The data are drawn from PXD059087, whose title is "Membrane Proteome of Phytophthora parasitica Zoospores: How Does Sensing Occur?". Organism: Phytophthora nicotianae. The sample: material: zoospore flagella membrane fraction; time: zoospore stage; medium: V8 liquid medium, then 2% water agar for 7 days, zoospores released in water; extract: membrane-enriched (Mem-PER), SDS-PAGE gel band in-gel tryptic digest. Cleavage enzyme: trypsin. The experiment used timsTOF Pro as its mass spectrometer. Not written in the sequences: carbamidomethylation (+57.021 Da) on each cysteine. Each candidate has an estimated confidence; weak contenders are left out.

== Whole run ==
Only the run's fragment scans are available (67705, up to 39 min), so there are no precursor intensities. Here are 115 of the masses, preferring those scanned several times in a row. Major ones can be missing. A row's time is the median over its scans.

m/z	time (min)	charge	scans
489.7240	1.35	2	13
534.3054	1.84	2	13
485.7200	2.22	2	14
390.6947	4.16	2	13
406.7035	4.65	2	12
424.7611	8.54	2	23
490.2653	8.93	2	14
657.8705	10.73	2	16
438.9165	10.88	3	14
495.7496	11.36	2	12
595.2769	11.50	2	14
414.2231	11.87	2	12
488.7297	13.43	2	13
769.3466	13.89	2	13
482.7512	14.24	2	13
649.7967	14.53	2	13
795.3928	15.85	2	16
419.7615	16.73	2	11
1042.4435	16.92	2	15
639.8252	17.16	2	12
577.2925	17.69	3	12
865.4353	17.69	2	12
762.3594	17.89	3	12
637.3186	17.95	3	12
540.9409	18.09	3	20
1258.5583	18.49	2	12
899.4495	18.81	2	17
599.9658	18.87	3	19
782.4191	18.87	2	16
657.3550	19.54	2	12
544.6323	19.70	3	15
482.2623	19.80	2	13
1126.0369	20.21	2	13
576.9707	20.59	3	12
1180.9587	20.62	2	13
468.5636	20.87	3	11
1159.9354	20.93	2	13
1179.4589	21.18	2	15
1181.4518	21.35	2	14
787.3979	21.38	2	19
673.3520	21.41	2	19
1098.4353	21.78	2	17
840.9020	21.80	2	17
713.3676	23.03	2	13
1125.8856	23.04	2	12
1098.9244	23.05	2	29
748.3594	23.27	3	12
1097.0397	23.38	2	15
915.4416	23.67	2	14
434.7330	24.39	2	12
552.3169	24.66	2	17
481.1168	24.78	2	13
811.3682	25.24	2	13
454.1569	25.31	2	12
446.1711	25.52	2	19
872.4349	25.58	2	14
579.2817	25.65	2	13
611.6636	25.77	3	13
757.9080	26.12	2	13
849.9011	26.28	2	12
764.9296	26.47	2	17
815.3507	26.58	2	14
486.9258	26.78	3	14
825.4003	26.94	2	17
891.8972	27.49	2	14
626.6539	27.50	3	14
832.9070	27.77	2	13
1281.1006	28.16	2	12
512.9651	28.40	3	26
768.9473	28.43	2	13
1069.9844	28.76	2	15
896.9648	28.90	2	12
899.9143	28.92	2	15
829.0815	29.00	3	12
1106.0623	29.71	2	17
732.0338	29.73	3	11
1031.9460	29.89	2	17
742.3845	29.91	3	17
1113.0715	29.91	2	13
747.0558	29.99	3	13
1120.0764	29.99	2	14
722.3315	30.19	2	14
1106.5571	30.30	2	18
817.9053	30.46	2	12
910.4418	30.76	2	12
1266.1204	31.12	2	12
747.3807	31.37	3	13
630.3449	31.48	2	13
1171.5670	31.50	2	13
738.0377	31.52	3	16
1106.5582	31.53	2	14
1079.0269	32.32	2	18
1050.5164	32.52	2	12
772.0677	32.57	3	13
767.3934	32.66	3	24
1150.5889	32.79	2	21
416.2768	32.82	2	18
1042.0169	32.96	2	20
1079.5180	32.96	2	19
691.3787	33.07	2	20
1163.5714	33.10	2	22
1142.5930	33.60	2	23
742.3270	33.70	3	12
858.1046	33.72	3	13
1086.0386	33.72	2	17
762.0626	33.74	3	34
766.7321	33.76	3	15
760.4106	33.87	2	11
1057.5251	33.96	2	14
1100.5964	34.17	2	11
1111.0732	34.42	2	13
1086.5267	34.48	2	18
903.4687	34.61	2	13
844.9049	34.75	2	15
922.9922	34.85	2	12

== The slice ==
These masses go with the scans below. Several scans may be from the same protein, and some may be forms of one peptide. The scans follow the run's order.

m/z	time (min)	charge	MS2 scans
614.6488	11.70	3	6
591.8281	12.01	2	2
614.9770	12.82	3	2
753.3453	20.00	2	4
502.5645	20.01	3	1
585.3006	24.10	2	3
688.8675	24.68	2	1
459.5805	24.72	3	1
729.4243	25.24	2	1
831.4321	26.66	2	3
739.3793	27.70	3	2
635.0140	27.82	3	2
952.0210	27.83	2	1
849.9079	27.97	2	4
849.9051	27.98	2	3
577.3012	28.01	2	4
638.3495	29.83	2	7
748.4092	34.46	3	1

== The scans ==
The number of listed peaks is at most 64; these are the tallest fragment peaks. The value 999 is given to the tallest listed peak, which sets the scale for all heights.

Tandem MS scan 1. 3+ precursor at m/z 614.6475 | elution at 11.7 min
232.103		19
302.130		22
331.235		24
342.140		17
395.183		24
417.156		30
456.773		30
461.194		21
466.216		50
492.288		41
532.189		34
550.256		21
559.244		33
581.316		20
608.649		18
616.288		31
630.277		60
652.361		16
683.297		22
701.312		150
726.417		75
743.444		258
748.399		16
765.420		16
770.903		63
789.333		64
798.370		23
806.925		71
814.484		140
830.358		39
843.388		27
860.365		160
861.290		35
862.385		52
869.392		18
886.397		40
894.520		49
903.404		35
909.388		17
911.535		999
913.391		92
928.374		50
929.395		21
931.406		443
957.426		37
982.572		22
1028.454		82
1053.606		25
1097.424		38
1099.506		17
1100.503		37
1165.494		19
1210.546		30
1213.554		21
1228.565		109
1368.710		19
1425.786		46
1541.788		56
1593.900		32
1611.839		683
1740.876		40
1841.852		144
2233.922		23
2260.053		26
Sequences that fit:
1. TEADDKEAAPAQGQVALK - 0.99
Protein: enoyl-[acyl-carrier-protein] reductase (AM587_10015656, W2IHM9)
Marked peaks: b3 302.130, y3 331.235, b4 417.156, b5 532.189, b11^2 550.256, precursor-H2O^3 608.649, y7-NH3 726.417, y7 743.444, y15^2 770.903, b7 789.333, y8 814.484, b8 860.365, y9-NH3 894.520, a9 903.404, y9 911.535, b9-H2O 913.391, b9 931.406, y10 982.572, b10 1028.454, y11 1053.606, b11 1099.506, y14 1425.786, y16 1611.839, y17 1740.876

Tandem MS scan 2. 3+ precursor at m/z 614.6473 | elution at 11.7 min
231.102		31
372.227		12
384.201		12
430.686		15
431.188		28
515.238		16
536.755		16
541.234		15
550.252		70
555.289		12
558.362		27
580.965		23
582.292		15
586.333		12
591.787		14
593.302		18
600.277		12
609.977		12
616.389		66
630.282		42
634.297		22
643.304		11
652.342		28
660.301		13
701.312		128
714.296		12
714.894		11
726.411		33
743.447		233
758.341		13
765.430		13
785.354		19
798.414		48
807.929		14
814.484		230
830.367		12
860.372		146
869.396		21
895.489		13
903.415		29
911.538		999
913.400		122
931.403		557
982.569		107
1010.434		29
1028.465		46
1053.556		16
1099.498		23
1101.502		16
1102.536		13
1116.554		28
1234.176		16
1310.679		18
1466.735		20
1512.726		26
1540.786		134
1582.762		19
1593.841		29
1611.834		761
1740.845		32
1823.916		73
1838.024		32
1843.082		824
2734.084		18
The same precursor as scan 1 and at about the same time. Recurring here: that scan's b11, b11^2, y7, y8, y9, y10, y16 and y17.
Sequences that fit:
1. TEADDKEAAPAQGQVALK - 0.99
Protein: enoyl-[acyl-carrier-protein] reductase (AM587_10015656, W2IHM9)
Marked peaks: b2 231.102, y7^2 372.227, b8^2 430.686, b11-H2O^2 541.234, b11^2 550.252, y5 558.362, y17^3 580.965, b6 660.301, y7-NH3 726.411, y7 743.447, y8 814.484, b8 860.372, a9 903.415, y9 911.538, b9-H2O 913.400, b9 931.403, y10 982.569, b10-H2O 1010.434, b10 1028.465, b11 1099.498, y15 1540.786, b16 1582.762, y16-H2O 1593.841, y16 1611.834, y17 1740.845

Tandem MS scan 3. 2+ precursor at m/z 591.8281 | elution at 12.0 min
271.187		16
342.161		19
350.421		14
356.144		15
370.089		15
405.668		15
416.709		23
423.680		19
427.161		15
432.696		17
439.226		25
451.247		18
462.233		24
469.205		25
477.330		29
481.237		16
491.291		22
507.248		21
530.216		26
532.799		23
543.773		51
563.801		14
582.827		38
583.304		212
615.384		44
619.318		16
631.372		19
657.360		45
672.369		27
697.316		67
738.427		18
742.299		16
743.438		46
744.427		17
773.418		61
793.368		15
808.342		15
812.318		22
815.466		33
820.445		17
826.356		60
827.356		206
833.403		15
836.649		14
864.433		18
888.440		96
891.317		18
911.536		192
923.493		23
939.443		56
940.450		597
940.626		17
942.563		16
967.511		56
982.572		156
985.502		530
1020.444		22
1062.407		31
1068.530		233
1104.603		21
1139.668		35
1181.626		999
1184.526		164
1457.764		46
Against scan 2, the neutral mass is about 659.28 Da lighter. Shared peaks include scan 2's y7, y9 and y10.
Sequences that fit:
1. EAAPAQGQVALK - 0.90
Protein: enoyl-[acyl-carrier-protein] reductase (AM587_10015656, W2IHM9)
Marked peaks: precursor-H2O^2 582.827, precursor-NH3^2 583.304, y6 615.384, y7 743.438, y9 911.536, y10 982.572

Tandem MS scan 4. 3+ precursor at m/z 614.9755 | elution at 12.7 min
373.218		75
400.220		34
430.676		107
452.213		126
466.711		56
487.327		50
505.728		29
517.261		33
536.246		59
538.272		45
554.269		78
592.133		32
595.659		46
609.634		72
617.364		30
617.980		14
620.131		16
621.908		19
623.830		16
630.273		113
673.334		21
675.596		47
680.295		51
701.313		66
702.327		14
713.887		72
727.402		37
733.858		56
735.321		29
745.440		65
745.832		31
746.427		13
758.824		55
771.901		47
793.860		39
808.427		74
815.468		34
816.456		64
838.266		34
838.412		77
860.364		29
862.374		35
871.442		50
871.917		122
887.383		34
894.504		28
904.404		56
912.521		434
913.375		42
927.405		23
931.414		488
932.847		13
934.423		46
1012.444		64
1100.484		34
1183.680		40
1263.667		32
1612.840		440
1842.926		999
Sequences that fit:
1. TEADDKEAAPAQGQ[Deamidated]VALK - 0.45
2. TEADDKEAAPAQ[Deamidated]GQVALK - 0.10
Protein: enoyl-[acyl-carrier-protein] reductase (AM587_10015656, W2IHM9), if the peptide is right
Marked peaks (top candidate): internal KEAA 400.220, b10-H2O^2 505.728, y14^2 713.887, y7-NH3 727.402, y8 815.468, b8 860.364, y17^2 871.442, y9 912.521, b9 931.414, y16 1612.840, precursor 1842.926

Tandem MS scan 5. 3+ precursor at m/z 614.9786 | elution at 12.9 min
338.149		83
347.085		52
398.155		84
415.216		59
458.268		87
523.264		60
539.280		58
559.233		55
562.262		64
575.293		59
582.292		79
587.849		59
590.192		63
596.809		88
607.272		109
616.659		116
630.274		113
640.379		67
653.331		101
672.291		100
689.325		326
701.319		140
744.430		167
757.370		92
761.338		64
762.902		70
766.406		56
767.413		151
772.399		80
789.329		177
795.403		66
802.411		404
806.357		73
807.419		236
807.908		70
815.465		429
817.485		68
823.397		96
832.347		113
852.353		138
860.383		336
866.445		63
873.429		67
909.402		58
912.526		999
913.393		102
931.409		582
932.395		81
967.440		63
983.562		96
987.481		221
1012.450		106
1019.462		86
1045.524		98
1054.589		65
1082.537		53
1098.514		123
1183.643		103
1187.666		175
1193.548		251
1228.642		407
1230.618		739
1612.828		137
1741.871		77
Against scan 1, this peptide measures about 0.99 Da heavier. Shared peaks include scan 1's b7, b8 and b9. Moved by the same mass: scan 1's y7 to 744.430, y8 to 815.465, y9 to 912.526, y10 to 983.562, y11 to 1054.589.
Sequences that fit:
1. TEADDKEAAPAQ[Deamidated]GQVALK - 0.55
2. TEADDKEAAPAQGQ[Deamidated]VALK - 0.35
Protein: enoyl-[acyl-carrier-protein] reductase (AM587_10015656, W2IHM9)
Marked peaks (top candidate): internal PAQ[Deamidated]GQV 582.292, y7 744.430, a7 761.338, b7 789.329, y8 815.465, b8 860.383, y9 912.526, b9-H2O 913.393, b9 931.409, y10 983.562, y11 1054.589, y12 1183.643, y16 1612.828, y17 1741.871

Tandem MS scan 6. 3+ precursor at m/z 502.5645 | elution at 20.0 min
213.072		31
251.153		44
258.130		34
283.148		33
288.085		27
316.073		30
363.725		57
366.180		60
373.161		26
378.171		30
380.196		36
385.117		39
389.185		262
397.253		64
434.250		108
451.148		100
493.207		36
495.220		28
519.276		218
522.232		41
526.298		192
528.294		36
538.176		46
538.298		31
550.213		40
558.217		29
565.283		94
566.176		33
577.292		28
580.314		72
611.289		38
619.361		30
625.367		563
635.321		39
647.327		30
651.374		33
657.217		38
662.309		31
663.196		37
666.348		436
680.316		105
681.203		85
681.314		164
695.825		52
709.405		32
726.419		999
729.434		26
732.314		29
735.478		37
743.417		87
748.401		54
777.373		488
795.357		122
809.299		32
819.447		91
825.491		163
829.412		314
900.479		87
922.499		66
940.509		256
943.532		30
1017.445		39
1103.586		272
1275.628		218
Sequences that fit:
1. DDGDYDVTVEHLK - 0.99
Protein: enoyl-[acyl-carrier-protein] reductase (AM587_10015656, W2IHM9)
Marked peaks: internal HL 251.153, b3 288.085, internal VEH 366.180, internal YDV 378.171, internal EHL 380.196, y3 397.253, internal DGDY 451.148, y4 526.298, b5 566.176, y5 625.367, b6-H2O 663.196, b6 681.203, y12^2 695.825, y6 726.419, y7 825.491, y8-H2O 922.499, y8 940.509, y9 1103.586, y11 1275.628

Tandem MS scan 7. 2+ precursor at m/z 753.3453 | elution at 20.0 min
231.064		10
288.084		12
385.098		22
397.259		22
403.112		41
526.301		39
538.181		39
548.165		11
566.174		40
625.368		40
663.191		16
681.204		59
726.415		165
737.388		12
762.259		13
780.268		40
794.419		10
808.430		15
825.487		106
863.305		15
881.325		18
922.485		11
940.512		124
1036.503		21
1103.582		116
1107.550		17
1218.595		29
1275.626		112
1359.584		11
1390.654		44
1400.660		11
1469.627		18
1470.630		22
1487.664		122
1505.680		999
The same neutral mass as scan 6, at another charge and at about the same time. Recurring here: scan 6's y3, y4, y5, y6, y7, y8, y9 and y11.
Sequences that fit:
1. DDGDYDVTVEHLK - 0.99
Protein: enoyl-[acyl-carrier-protein] reductase (AM587_10015656, W2IHM9)
Marked peaks: b2 231.064, b3 288.084, b4-H2O 385.098, y3 397.259, b4 403.112, y4 526.301, a5 538.181, b5-H2O 548.165, b5 566.174, y5 625.368, b6-H2O 663.191, b6 681.204, y6 726.415, b7-H2O 762.259, b7 780.268, y7 825.487, b8-H2O 863.305, b8 881.325, y8 940.512, y9 1103.582, y10 1218.595, y11 1275.626, b12 1359.584, y12 1390.654, precursor 1505.680

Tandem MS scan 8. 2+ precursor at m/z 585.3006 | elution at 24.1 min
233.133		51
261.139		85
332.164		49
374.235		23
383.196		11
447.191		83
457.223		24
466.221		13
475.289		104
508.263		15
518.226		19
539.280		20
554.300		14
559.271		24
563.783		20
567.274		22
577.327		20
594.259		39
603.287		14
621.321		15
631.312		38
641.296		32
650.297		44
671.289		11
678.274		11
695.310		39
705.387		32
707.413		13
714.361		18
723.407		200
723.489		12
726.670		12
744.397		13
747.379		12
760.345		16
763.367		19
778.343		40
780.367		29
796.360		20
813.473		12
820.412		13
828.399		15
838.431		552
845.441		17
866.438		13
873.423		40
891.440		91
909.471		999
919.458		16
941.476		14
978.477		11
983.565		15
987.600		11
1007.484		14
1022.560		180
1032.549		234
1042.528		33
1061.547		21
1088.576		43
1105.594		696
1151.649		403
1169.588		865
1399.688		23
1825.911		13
Sequences that fit:
1. M[Oxidation]LADFTTLNK - 0.99
Protein: enoyl-[acyl-carrier-protein] reductase (AM587_10015656, W2IHM9)
Marked peaks: a2 233.133, b3 332.164, y3 374.235, b4-CH4SO 383.196, b4 447.191, y4 475.289, b5 594.259, b6-CH4SO 631.312, b6 695.310, y6-H2O 705.387, y6 723.407, b7-H2O 778.343, b7 796.360, y7-H2O 820.412, y7 838.431, b8-CH4SO 845.441, b8-H2O 891.440, y8 909.471, y9 1022.560, precursor 1169.588

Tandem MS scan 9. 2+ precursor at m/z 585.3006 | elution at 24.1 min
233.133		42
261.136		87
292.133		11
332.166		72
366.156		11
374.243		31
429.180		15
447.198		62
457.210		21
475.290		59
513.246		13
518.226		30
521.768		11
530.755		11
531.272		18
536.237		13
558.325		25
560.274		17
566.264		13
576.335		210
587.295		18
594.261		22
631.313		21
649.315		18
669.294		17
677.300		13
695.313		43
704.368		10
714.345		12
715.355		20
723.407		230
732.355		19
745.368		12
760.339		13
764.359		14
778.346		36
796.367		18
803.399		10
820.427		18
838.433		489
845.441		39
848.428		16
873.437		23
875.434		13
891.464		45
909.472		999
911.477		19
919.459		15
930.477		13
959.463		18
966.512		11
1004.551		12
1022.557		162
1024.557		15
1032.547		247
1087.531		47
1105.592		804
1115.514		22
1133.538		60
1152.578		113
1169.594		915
Same precursor as scan 8 and at about the same time. Recurring here: that scan's b6, b7, y3, y4, y6, y7, y8 and y9.
Sequences that fit:
1. M[Oxidation]LADFTTLNK - 0.99
Protein: enoyl-[acyl-carrier-protein] reductase (AM587_10015656, W2IHM9)
Marked peaks: a2 233.133, b3 332.166, y3 374.243, b4-H2O 429.180, b4 447.198, y4 475.290, y5-H2O 558.325, a5 566.264, y5 576.335, b5 594.261, b6-CH4SO 631.313, b6-H2O 677.300, b6 695.313, y6 723.407, b7-CH4SO 732.355, b7-H2O 778.346, b7 796.367, y7-H2O 820.427, y7 838.433, b8-CH4SO 845.441, y8-H2O 891.464, y8 909.472, y9-H2O 1004.551, y9 1022.557, precursor 1169.594

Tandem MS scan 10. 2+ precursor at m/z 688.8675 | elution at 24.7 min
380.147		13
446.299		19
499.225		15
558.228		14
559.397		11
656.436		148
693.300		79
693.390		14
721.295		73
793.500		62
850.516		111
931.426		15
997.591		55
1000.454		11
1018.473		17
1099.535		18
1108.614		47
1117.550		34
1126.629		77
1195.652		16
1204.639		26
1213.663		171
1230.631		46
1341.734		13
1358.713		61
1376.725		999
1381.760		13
Sequences that fit:
1. YSEFGHPLSVLK - 0.99
Protein: enoyl-[acyl-carrier-protein] reductase (AM587_10015656, W2IHM9)
Marked peaks: b3 380.147, y4 446.299, y6 656.436, a6 693.300, b6 721.295, y7 793.500, y8 850.516, b8 931.426, y9 997.591, b9-H2O 1000.454, b9 1018.473, b10-H2O 1099.535, y10-H2O 1108.614, b10 1117.550, y10 1126.629, y11-H2O 1195.652, y11 1213.663, b11 1230.631, precursor 1376.725

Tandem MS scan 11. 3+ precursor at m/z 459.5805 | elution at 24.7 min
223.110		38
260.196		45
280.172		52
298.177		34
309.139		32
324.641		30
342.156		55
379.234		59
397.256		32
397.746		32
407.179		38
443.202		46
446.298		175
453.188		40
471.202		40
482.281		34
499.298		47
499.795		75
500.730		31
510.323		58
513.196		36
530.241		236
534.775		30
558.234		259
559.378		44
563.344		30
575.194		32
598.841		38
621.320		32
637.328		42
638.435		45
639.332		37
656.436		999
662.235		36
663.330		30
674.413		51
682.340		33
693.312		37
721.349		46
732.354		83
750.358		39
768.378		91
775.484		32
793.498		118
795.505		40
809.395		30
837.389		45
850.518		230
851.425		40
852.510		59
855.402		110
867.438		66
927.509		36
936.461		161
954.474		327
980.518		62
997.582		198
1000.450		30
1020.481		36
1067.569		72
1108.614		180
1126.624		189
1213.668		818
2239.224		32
The same neutral mass as scan 10, at another charge and at about the same time. Recurring here: that scan's y4, y6, y7, y8, y9, y10 and y11.
Sequences that fit:
1. YSEFGHPLSVLK - 0.99
Protein: enoyl-[acyl-carrier-protein] reductase (AM587_10015656, W2IHM9)
Marked peaks: a2 223.110, y2 260.196, internal PLS 298.177, internal FGH 342.156, y7^2 397.256, y4 446.298, internal EFGH 471.202, y9^2 499.298, b9-H2O^2 500.730, y5 559.378, y6-H2O 638.435, y6 656.436, y7-H2O 775.484, y7 793.498, y8 850.518, y9 997.582, b9-H2O 1000.450, y10-H2O 1108.614, y10 1126.624, y11 1213.668

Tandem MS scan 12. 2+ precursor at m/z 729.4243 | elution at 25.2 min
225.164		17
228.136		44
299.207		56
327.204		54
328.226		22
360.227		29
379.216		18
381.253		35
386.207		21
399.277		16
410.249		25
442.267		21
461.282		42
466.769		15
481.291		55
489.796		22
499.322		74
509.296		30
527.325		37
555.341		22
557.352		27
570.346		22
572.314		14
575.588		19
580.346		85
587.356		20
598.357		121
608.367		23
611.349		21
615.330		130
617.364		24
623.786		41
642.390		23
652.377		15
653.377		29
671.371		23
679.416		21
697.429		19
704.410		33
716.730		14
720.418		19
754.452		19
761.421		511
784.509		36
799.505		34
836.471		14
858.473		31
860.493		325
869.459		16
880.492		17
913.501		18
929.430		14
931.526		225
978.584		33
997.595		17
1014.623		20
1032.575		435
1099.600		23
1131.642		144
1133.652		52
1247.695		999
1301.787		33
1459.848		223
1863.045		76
Sequences that fit:
1. GVAVVTAVGSGVTNVK - 0.99
Protein: enoyl-[acyl-carrier-protein] reductase (AM587_10015656, W2IHM9)
Marked peaks: b3 228.136, a4 299.207, b4 327.204, y3 360.227, b6 527.325, b7-H2O 580.346, b7 598.357, y6 617.364, b8-H2O 679.416, b8 697.429, precursor-H2O^2 720.418, b9 754.452, y8 761.421, y9 860.493, b11-H2O 880.492, y10 931.526, y11 1032.575, y12 1131.642

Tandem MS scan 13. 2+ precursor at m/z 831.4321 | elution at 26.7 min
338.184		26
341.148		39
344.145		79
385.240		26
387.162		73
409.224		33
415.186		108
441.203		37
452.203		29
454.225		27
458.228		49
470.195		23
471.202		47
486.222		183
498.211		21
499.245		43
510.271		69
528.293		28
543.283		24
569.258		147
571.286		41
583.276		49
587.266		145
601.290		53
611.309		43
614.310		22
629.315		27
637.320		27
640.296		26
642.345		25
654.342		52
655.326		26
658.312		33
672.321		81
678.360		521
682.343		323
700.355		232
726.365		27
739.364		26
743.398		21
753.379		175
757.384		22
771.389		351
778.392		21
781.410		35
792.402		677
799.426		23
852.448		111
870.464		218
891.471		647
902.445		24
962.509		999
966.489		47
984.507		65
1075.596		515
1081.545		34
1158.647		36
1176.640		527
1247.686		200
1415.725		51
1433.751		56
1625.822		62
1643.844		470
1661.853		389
Sequences that fit:
1. VEDAATLAVNPATAYR - 0.99
Protein: enoyl-[acyl-carrier-protein] reductase (AM587_10015656, W2IHM9)
Marked peaks: y2 338.184, b3 344.145, y3 409.224, b4 415.186, a5 458.228, b5 486.222, y4 510.271, b6-H2O 569.258, b6 587.266, y6 678.360, b7-H2O 682.343, b7 700.355, a8 743.398, b8-H2O 753.379, b8 771.389, y7 792.402, b9-H2O 852.448, b9 870.464, y8 891.471, y9 962.509, b10-H2O 966.489, b10 984.507, y10 1075.596, b11 1081.545, y11-H2O 1158.647, y11 1176.640, y12 1247.686, y14-H2O 1415.725, y14 1433.751, precursor 1661.853

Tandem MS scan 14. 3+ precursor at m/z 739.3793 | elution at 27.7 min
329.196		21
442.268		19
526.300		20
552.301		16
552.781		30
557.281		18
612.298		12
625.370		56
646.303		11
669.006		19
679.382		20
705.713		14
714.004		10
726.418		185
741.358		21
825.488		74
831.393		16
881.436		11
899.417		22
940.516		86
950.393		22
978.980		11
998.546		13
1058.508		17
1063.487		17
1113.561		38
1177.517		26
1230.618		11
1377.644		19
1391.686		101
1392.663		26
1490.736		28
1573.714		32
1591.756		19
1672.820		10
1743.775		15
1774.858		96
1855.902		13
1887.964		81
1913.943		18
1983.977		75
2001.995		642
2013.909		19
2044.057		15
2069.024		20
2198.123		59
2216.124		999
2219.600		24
Against scan 7, this peptide measures about 710.44 Da heavier. The peaks in common include scan 7's y4, y5, y6, y7 and y8. Shifted by that mass: scan 7's b3 to 998.546 (b9 here), b4 to 1113.561 (b10 here), b7 to 1490.736 (b13 here), b8 to 1591.756 (b14 here).
Sequences that fit:
1. TINIIRDDGDYDVTVEHLK - 0.99
Protein: enoyl-[acyl-carrier-protein] reductase (AM587_10015656, W2IHM9)
Marked peaks: b4 442.268, y4 526.300, y9^2 552.301, b10^2 557.281, y5 625.370, y6 726.418, y7 825.488, y14^2 831.393, y8 940.516, b17^2 978.980, b9 998.546, b10 1113.561, b13 1490.736, b14 1591.756, b15-H2O 1672.820, y15 1774.858, y16 1887.964, y17-H2O 1983.977, y17 2001.995, precursor 2216.124

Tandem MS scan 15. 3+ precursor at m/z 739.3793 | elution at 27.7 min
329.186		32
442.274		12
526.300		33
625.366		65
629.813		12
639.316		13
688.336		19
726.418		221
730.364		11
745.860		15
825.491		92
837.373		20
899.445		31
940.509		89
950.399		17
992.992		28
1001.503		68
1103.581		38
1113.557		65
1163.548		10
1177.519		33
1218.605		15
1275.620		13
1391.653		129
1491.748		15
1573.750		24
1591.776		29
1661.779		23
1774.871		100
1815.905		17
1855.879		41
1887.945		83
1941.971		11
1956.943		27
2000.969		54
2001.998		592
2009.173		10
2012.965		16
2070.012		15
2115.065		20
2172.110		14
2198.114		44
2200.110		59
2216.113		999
Same precursor as scan 14 and at about the same time. Recurring here: that scan's y4, y5, y6, y7, y8, y15, y16 and y17.
Sequences that fit:
1. TINIIRDDGDYDVTVEHLK - 0.99
Protein: enoyl-[acyl-carrier-protein] reductase (AM587_10015656, W2IHM9)
Marked peaks: b3 329.186, b4 442.274, y4 526.300, y5 625.366, b11-H2O^2 629.813, y6 726.418, b13^2 745.860, y7 825.491, y8 940.509, y17-NH3^2 992.992, y17^2 1001.503, y9 1103.581, b10 1113.557, y10 1218.605, y11 1275.620, b12 1391.653, b14-H2O 1573.750, b14 1591.776, y14 1661.779, y15 1774.871, y16 1887.945, b17 1956.943, y17 2001.998, b18 2070.012, y18 2115.065

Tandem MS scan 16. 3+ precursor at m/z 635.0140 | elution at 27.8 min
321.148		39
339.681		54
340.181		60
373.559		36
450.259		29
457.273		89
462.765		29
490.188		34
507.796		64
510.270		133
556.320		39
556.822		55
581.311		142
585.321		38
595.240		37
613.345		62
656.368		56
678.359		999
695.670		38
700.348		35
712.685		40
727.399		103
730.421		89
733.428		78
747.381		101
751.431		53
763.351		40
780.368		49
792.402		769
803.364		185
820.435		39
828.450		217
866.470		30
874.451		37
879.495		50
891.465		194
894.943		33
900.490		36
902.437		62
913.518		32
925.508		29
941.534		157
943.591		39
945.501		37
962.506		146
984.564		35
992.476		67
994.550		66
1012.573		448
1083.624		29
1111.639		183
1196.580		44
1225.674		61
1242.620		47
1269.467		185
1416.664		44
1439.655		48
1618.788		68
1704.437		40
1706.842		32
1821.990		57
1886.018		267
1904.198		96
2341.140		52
Against scan 13, this peptide measures about 241.17 Da heavier. Shared peaks include that scan's y4, y6, y7, y8 and y9. Shifted by that mass: that scan's b3 to 585.321 (b5 here), b4 to 656.368 (b6 here), b5 to 727.399 (b7 here), b6 to 828.450 (b8 here), b7 to 941.534 (b9 here).
Sequences that fit:
1. IKVEDAATLAVNPATAYR - 0.99
Protein: enoyl-[acyl-carrier-protein] reductase (AM587_10015656, W2IHM9)
Marked peaks: y6^2 339.681, y4 510.270, b11^2 556.320, y5 581.311, b5 585.321, b12^2 613.345, b6 656.368, y6 678.359, b7 727.399, y7 792.402, b8 828.450, y8-NH3 874.451, y8 891.465, b9 941.534, y9 962.506, b10-H2O 994.550, b10 1012.573, b11 1111.639, b12 1225.674

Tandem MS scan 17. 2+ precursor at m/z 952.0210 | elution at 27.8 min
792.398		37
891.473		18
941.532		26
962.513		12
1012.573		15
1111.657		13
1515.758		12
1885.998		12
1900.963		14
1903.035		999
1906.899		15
Same neutral mass as scan 16, in a different charge state and at about the same time. Shared peaks include that scan's b9, b10, b11, y7, y8 and y9.
Sequences that fit:
1. IKVEDAATLAVNPATAYR - 0.60
Protein: enoyl-[acyl-carrier-protein] reductase (AM587_10015656, W2IHM9), if the peptide is right
Marked peaks: y7 792.398, y8 891.473, b9 941.532, y9 962.513, b10 1012.573, b11 1111.657, precursor 1903.035

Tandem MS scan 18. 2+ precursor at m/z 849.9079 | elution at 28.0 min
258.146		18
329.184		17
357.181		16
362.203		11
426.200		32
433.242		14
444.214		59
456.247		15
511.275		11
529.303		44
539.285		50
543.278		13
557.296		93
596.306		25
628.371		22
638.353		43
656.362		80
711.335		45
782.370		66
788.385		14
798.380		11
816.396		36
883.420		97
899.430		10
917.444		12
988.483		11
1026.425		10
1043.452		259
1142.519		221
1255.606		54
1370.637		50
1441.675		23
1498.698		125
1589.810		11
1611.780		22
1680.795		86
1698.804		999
Sequences that fit:
1. SLGADIVCTADYAGSAK - 0.99
Protein: enoyl-[acyl-carrier-protein] reductase (AM587_10015656, W2IHM9)
Marked peaks: b3 258.146, b4 329.184, internal LGAD 357.181, y4 362.203, b5-H2O 426.200, y5 433.242, b5 444.214, a6 529.303, b6-H2O 539.285, b6 557.296, y6 596.306, a7 628.371, b7-H2O 638.353, b7 656.362, y7 711.335, y8 782.370, b8-H2O 798.380, b8 816.396, y9 883.420, b9-H2O 899.430, b9 917.444, b10 988.483, y10-NH3 1026.425, y10 1043.452, y11 1142.519, y12 1255.606, y13 1370.637, y14 1441.675, y15 1498.698, y16 1611.780, precursor 1698.804

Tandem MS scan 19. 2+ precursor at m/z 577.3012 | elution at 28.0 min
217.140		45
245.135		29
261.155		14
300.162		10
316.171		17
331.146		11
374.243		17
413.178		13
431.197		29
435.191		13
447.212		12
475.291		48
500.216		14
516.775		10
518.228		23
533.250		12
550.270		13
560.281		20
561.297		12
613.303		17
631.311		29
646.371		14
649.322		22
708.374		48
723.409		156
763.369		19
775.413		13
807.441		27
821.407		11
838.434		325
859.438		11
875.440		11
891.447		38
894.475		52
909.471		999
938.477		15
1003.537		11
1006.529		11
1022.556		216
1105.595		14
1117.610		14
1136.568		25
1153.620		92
Against scan 8, the neutral mass is about 16.00 Da lighter. The peaks in common include scan 8's y3, y4, y6, y7, y8 and y9. Moved by the same mass: scan 8's b3 to 316.171, b4 to 431.197.
Sequences that fit:
1. MLADFTTLNK - 0.99
Protein: enoyl-[acyl-carrier-protein] reductase (AM587_10015656, W2IHM9)
Marked peaks: a2 217.140, b2 245.135, y2 261.155, b3 316.171, y3 374.243, b4 431.197, internal ADFT 435.191, y4 475.291, y6 723.409, y7-NH3 821.407, y7 838.434, b8-H2O 875.440, y8 909.471, y9 1022.556

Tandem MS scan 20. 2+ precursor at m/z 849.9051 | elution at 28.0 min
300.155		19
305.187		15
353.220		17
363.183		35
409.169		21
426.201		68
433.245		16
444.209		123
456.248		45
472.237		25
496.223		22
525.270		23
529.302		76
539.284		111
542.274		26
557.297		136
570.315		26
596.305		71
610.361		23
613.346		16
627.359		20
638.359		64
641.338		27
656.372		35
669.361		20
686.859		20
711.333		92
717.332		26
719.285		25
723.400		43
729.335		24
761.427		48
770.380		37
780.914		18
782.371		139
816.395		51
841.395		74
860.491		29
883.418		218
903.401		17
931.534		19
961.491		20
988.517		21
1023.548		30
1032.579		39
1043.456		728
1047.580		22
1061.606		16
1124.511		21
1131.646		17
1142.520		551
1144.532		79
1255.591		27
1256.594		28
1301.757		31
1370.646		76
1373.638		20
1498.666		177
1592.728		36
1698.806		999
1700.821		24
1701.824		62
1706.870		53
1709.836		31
The same precursor as scan 18 and at about the same time. Shared peaks include scan 18's y7, y8, y9, y10, y11, y12, y13 and y15.
Sequences that fit:
1. SLGADIVCTADYAGSAK - 0.99
Protein: enoyl-[acyl-carrier-protein] reductase (AM587_10015656, W2IHM9)
Marked peaks: internal ADI 300.155, y3 305.187, b5-H2O 426.201, y5 433.245, b5 444.209, a6 529.302, b6-H2O 539.284, b6 557.297, y6 596.305, b7-H2O 638.359, b7 656.372, y7 711.333, y8 782.371, b8 816.395, precursor-NH3^2 841.395, y9 883.418, y10 1043.456, y11-H2O 1124.511, y11 1142.520, y12 1255.591, y12 13C 1256.594, y13 1370.646, y15 1498.666, precursor 1698.806

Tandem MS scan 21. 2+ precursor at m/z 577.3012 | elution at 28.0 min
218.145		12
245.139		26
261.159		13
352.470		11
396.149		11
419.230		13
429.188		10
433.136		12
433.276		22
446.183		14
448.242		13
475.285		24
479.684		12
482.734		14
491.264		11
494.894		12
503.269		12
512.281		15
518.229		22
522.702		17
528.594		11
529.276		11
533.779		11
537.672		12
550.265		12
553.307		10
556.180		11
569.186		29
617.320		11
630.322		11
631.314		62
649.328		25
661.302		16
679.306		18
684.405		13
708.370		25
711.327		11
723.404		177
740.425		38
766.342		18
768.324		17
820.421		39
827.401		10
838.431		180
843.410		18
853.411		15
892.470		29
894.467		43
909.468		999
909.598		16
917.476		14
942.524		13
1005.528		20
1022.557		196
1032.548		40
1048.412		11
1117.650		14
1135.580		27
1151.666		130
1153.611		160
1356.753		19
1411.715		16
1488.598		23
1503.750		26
Same precursor as scan 19 and at about the same time. Recurring here: scan 19's y2, y4, y6, y7, y8 and y9.
Sequences that fit:
1. MLADFTTLNK - 0.99
Protein: enoyl-[acyl-carrier-protein] reductase (AM587_10015656, W2IHM9)
Marked peaks: y2 261.159, y4 475.285, y9-NH3^2 503.269, b6-H2O 661.302, b6 679.306, y6 723.404, y7-H2O 820.421, y7 838.431, y8 909.468, y9-NH3 1005.528, y9 1022.557

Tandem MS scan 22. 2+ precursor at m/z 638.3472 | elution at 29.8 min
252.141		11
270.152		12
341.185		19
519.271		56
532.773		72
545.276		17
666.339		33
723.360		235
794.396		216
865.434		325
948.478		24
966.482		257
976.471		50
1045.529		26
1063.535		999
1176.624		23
Sequences that fit:
1. VIPTAAGFGTWR - 0.99
Protein: enoyl-[acyl-carrier-protein] reductase (AM587_10015656, W2IHM9)
Marked peaks: internal PTAA 341.185, y4 519.271, internal PTAAGF 545.276, y5 666.339, y6 723.360, y7 794.396, y8 865.434, y9-H2O 948.478, y9 966.482, y10-H2O 1045.529, y10 1063.535, y11 1176.624

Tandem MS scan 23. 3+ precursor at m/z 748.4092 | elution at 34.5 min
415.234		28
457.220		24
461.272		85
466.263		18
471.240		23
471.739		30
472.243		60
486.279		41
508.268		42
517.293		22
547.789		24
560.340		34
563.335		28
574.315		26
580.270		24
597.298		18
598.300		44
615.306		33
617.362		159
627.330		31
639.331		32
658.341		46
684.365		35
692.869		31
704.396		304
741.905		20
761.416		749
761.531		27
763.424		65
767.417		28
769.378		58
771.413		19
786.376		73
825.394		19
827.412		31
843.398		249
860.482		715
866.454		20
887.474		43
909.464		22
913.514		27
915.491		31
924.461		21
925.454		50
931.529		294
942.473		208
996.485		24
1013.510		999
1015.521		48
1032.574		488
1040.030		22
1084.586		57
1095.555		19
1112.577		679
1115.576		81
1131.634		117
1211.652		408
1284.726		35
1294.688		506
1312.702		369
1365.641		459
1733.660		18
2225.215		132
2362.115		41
Compared with scan 12, the neutral mass is about 785.37 Da heavier. Recurring here: scan 12's y6, y8, y9, y10, y11 and y12. Moved by the same mass: that scan's b3 to 1013.510 (b11 here), b4 to 1112.577 (b12 here), b6 to 1312.702 (b14 here).
Sequences that fit:
1. FPAVAGNEGVAVVTAVGSGVTNVK - 0.99
Protein: enoyl-[acyl-carrier-protein] reductase (AM587_10015656, W2IHM9)
Marked peaks: b4 415.234, y4 461.272, y10^2 466.263, b5 486.279, y11-NH3^2 508.268, y5 560.340, y6 617.362, b7-H2O 639.331, y7 704.396, y8 761.416, b8 786.376, b9-H2O 825.394, b9 843.398, y9 860.482, y10-H2O 913.514, b10-H2O 924.461, b10-NH3 925.454, y10 931.529, b10 942.473, b11-NH3 996.485, b11 1013.510, y11 1032.574, a12 1084.586, b12-NH3 1095.555, b12 1112.577, y12 1131.634, b13 1211.652, y14-NH3 1284.726, b14-H2O 1294.688, b14 1312.702

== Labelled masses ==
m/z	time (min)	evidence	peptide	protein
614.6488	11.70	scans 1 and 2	TEADDKEAAPAQGQVALK	enoyl-[acyl-carrier-protein] reductase (W2IHM9)
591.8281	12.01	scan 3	EAAPAQGQVALK	enoyl-[acyl-carrier-protein] reductase (W2IHM9)
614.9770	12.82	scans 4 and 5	TEADDKEAAPAQ[Deamidated]GQVALK (site uncertain)	enoyl-[acyl-carrier-protein] reductase (W2IHM9)
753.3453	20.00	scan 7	DDGDYDVTVEHLK	enoyl-[acyl-carrier-protein] reductase (W2IHM9)
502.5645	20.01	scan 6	DDGDYDVTVEHLK	enoyl-[acyl-carrier-protein] reductase (W2IHM9)
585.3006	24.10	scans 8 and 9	M[Oxidation]LADFTTLNK	enoyl-[acyl-carrier-protein] reductase (W2IHM9)
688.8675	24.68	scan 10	YSEFGHPLSVLK	enoyl-[acyl-carrier-protein] reductase (W2IHM9)
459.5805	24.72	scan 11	YSEFGHPLSVLK	enoyl-[acyl-carrier-protein] reductase (W2IHM9)
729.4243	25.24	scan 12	GVAVVTAVGSGVTNVK	enoyl-[acyl-carrier-protein] reductase (W2IHM9)
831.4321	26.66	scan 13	VEDAATLAVNPATAYR	enoyl-[acyl-carrier-protein] reductase (W2IHM9)
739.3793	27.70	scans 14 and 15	TINIIRDDGDYDVTVEHLK	enoyl-[acyl-carrier-protein] reductase (W2IHM9)
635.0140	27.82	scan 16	IKVEDAATLAVNPATAYR	enoyl-[acyl-carrier-protein] reductase (W2IHM9)
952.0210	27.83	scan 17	IKVEDAATLAVNPATAYR (uncertain)	enoyl-[acyl-carrier-protein] reductase (W2IHM9), if the peptide is right
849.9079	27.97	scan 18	SLGADIVCTADYAGSAK	enoyl-[acyl-carrier-protein] reductase (W2IHM9)
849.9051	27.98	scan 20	SLGADIVCTADYAGSAK	enoyl-[acyl-carrier-protein] reductase (W2IHM9)
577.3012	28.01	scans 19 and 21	MLADFTTLNK	enoyl-[acyl-carrier-protein] reductase (W2IHM9)
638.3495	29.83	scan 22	VIPTAAGFGTWR	enoyl-[acyl-carrier-protein] reductase (W2IHM9)
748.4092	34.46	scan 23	FPAVAGNEGVAVVTAVGSGVTNVK	enoyl-[acyl-carrier-protein] reductase (W2IHM9)

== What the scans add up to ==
- Scans 1, 2, 3, 5, 6, 7, 8, 9, 10, 11, 12, 13, 14, 15, 16, 18, 19, 20, 21, 22 and 23: 12 peptides of enoyl-[acyl-carrier-protein] reductase (AM587_10015656, W2IHM9). These scans cover residues 22-51, 75-98, 103-114, 131-158 and 186-221 of its 348 residues. Scans 4 and 17 may belong here too.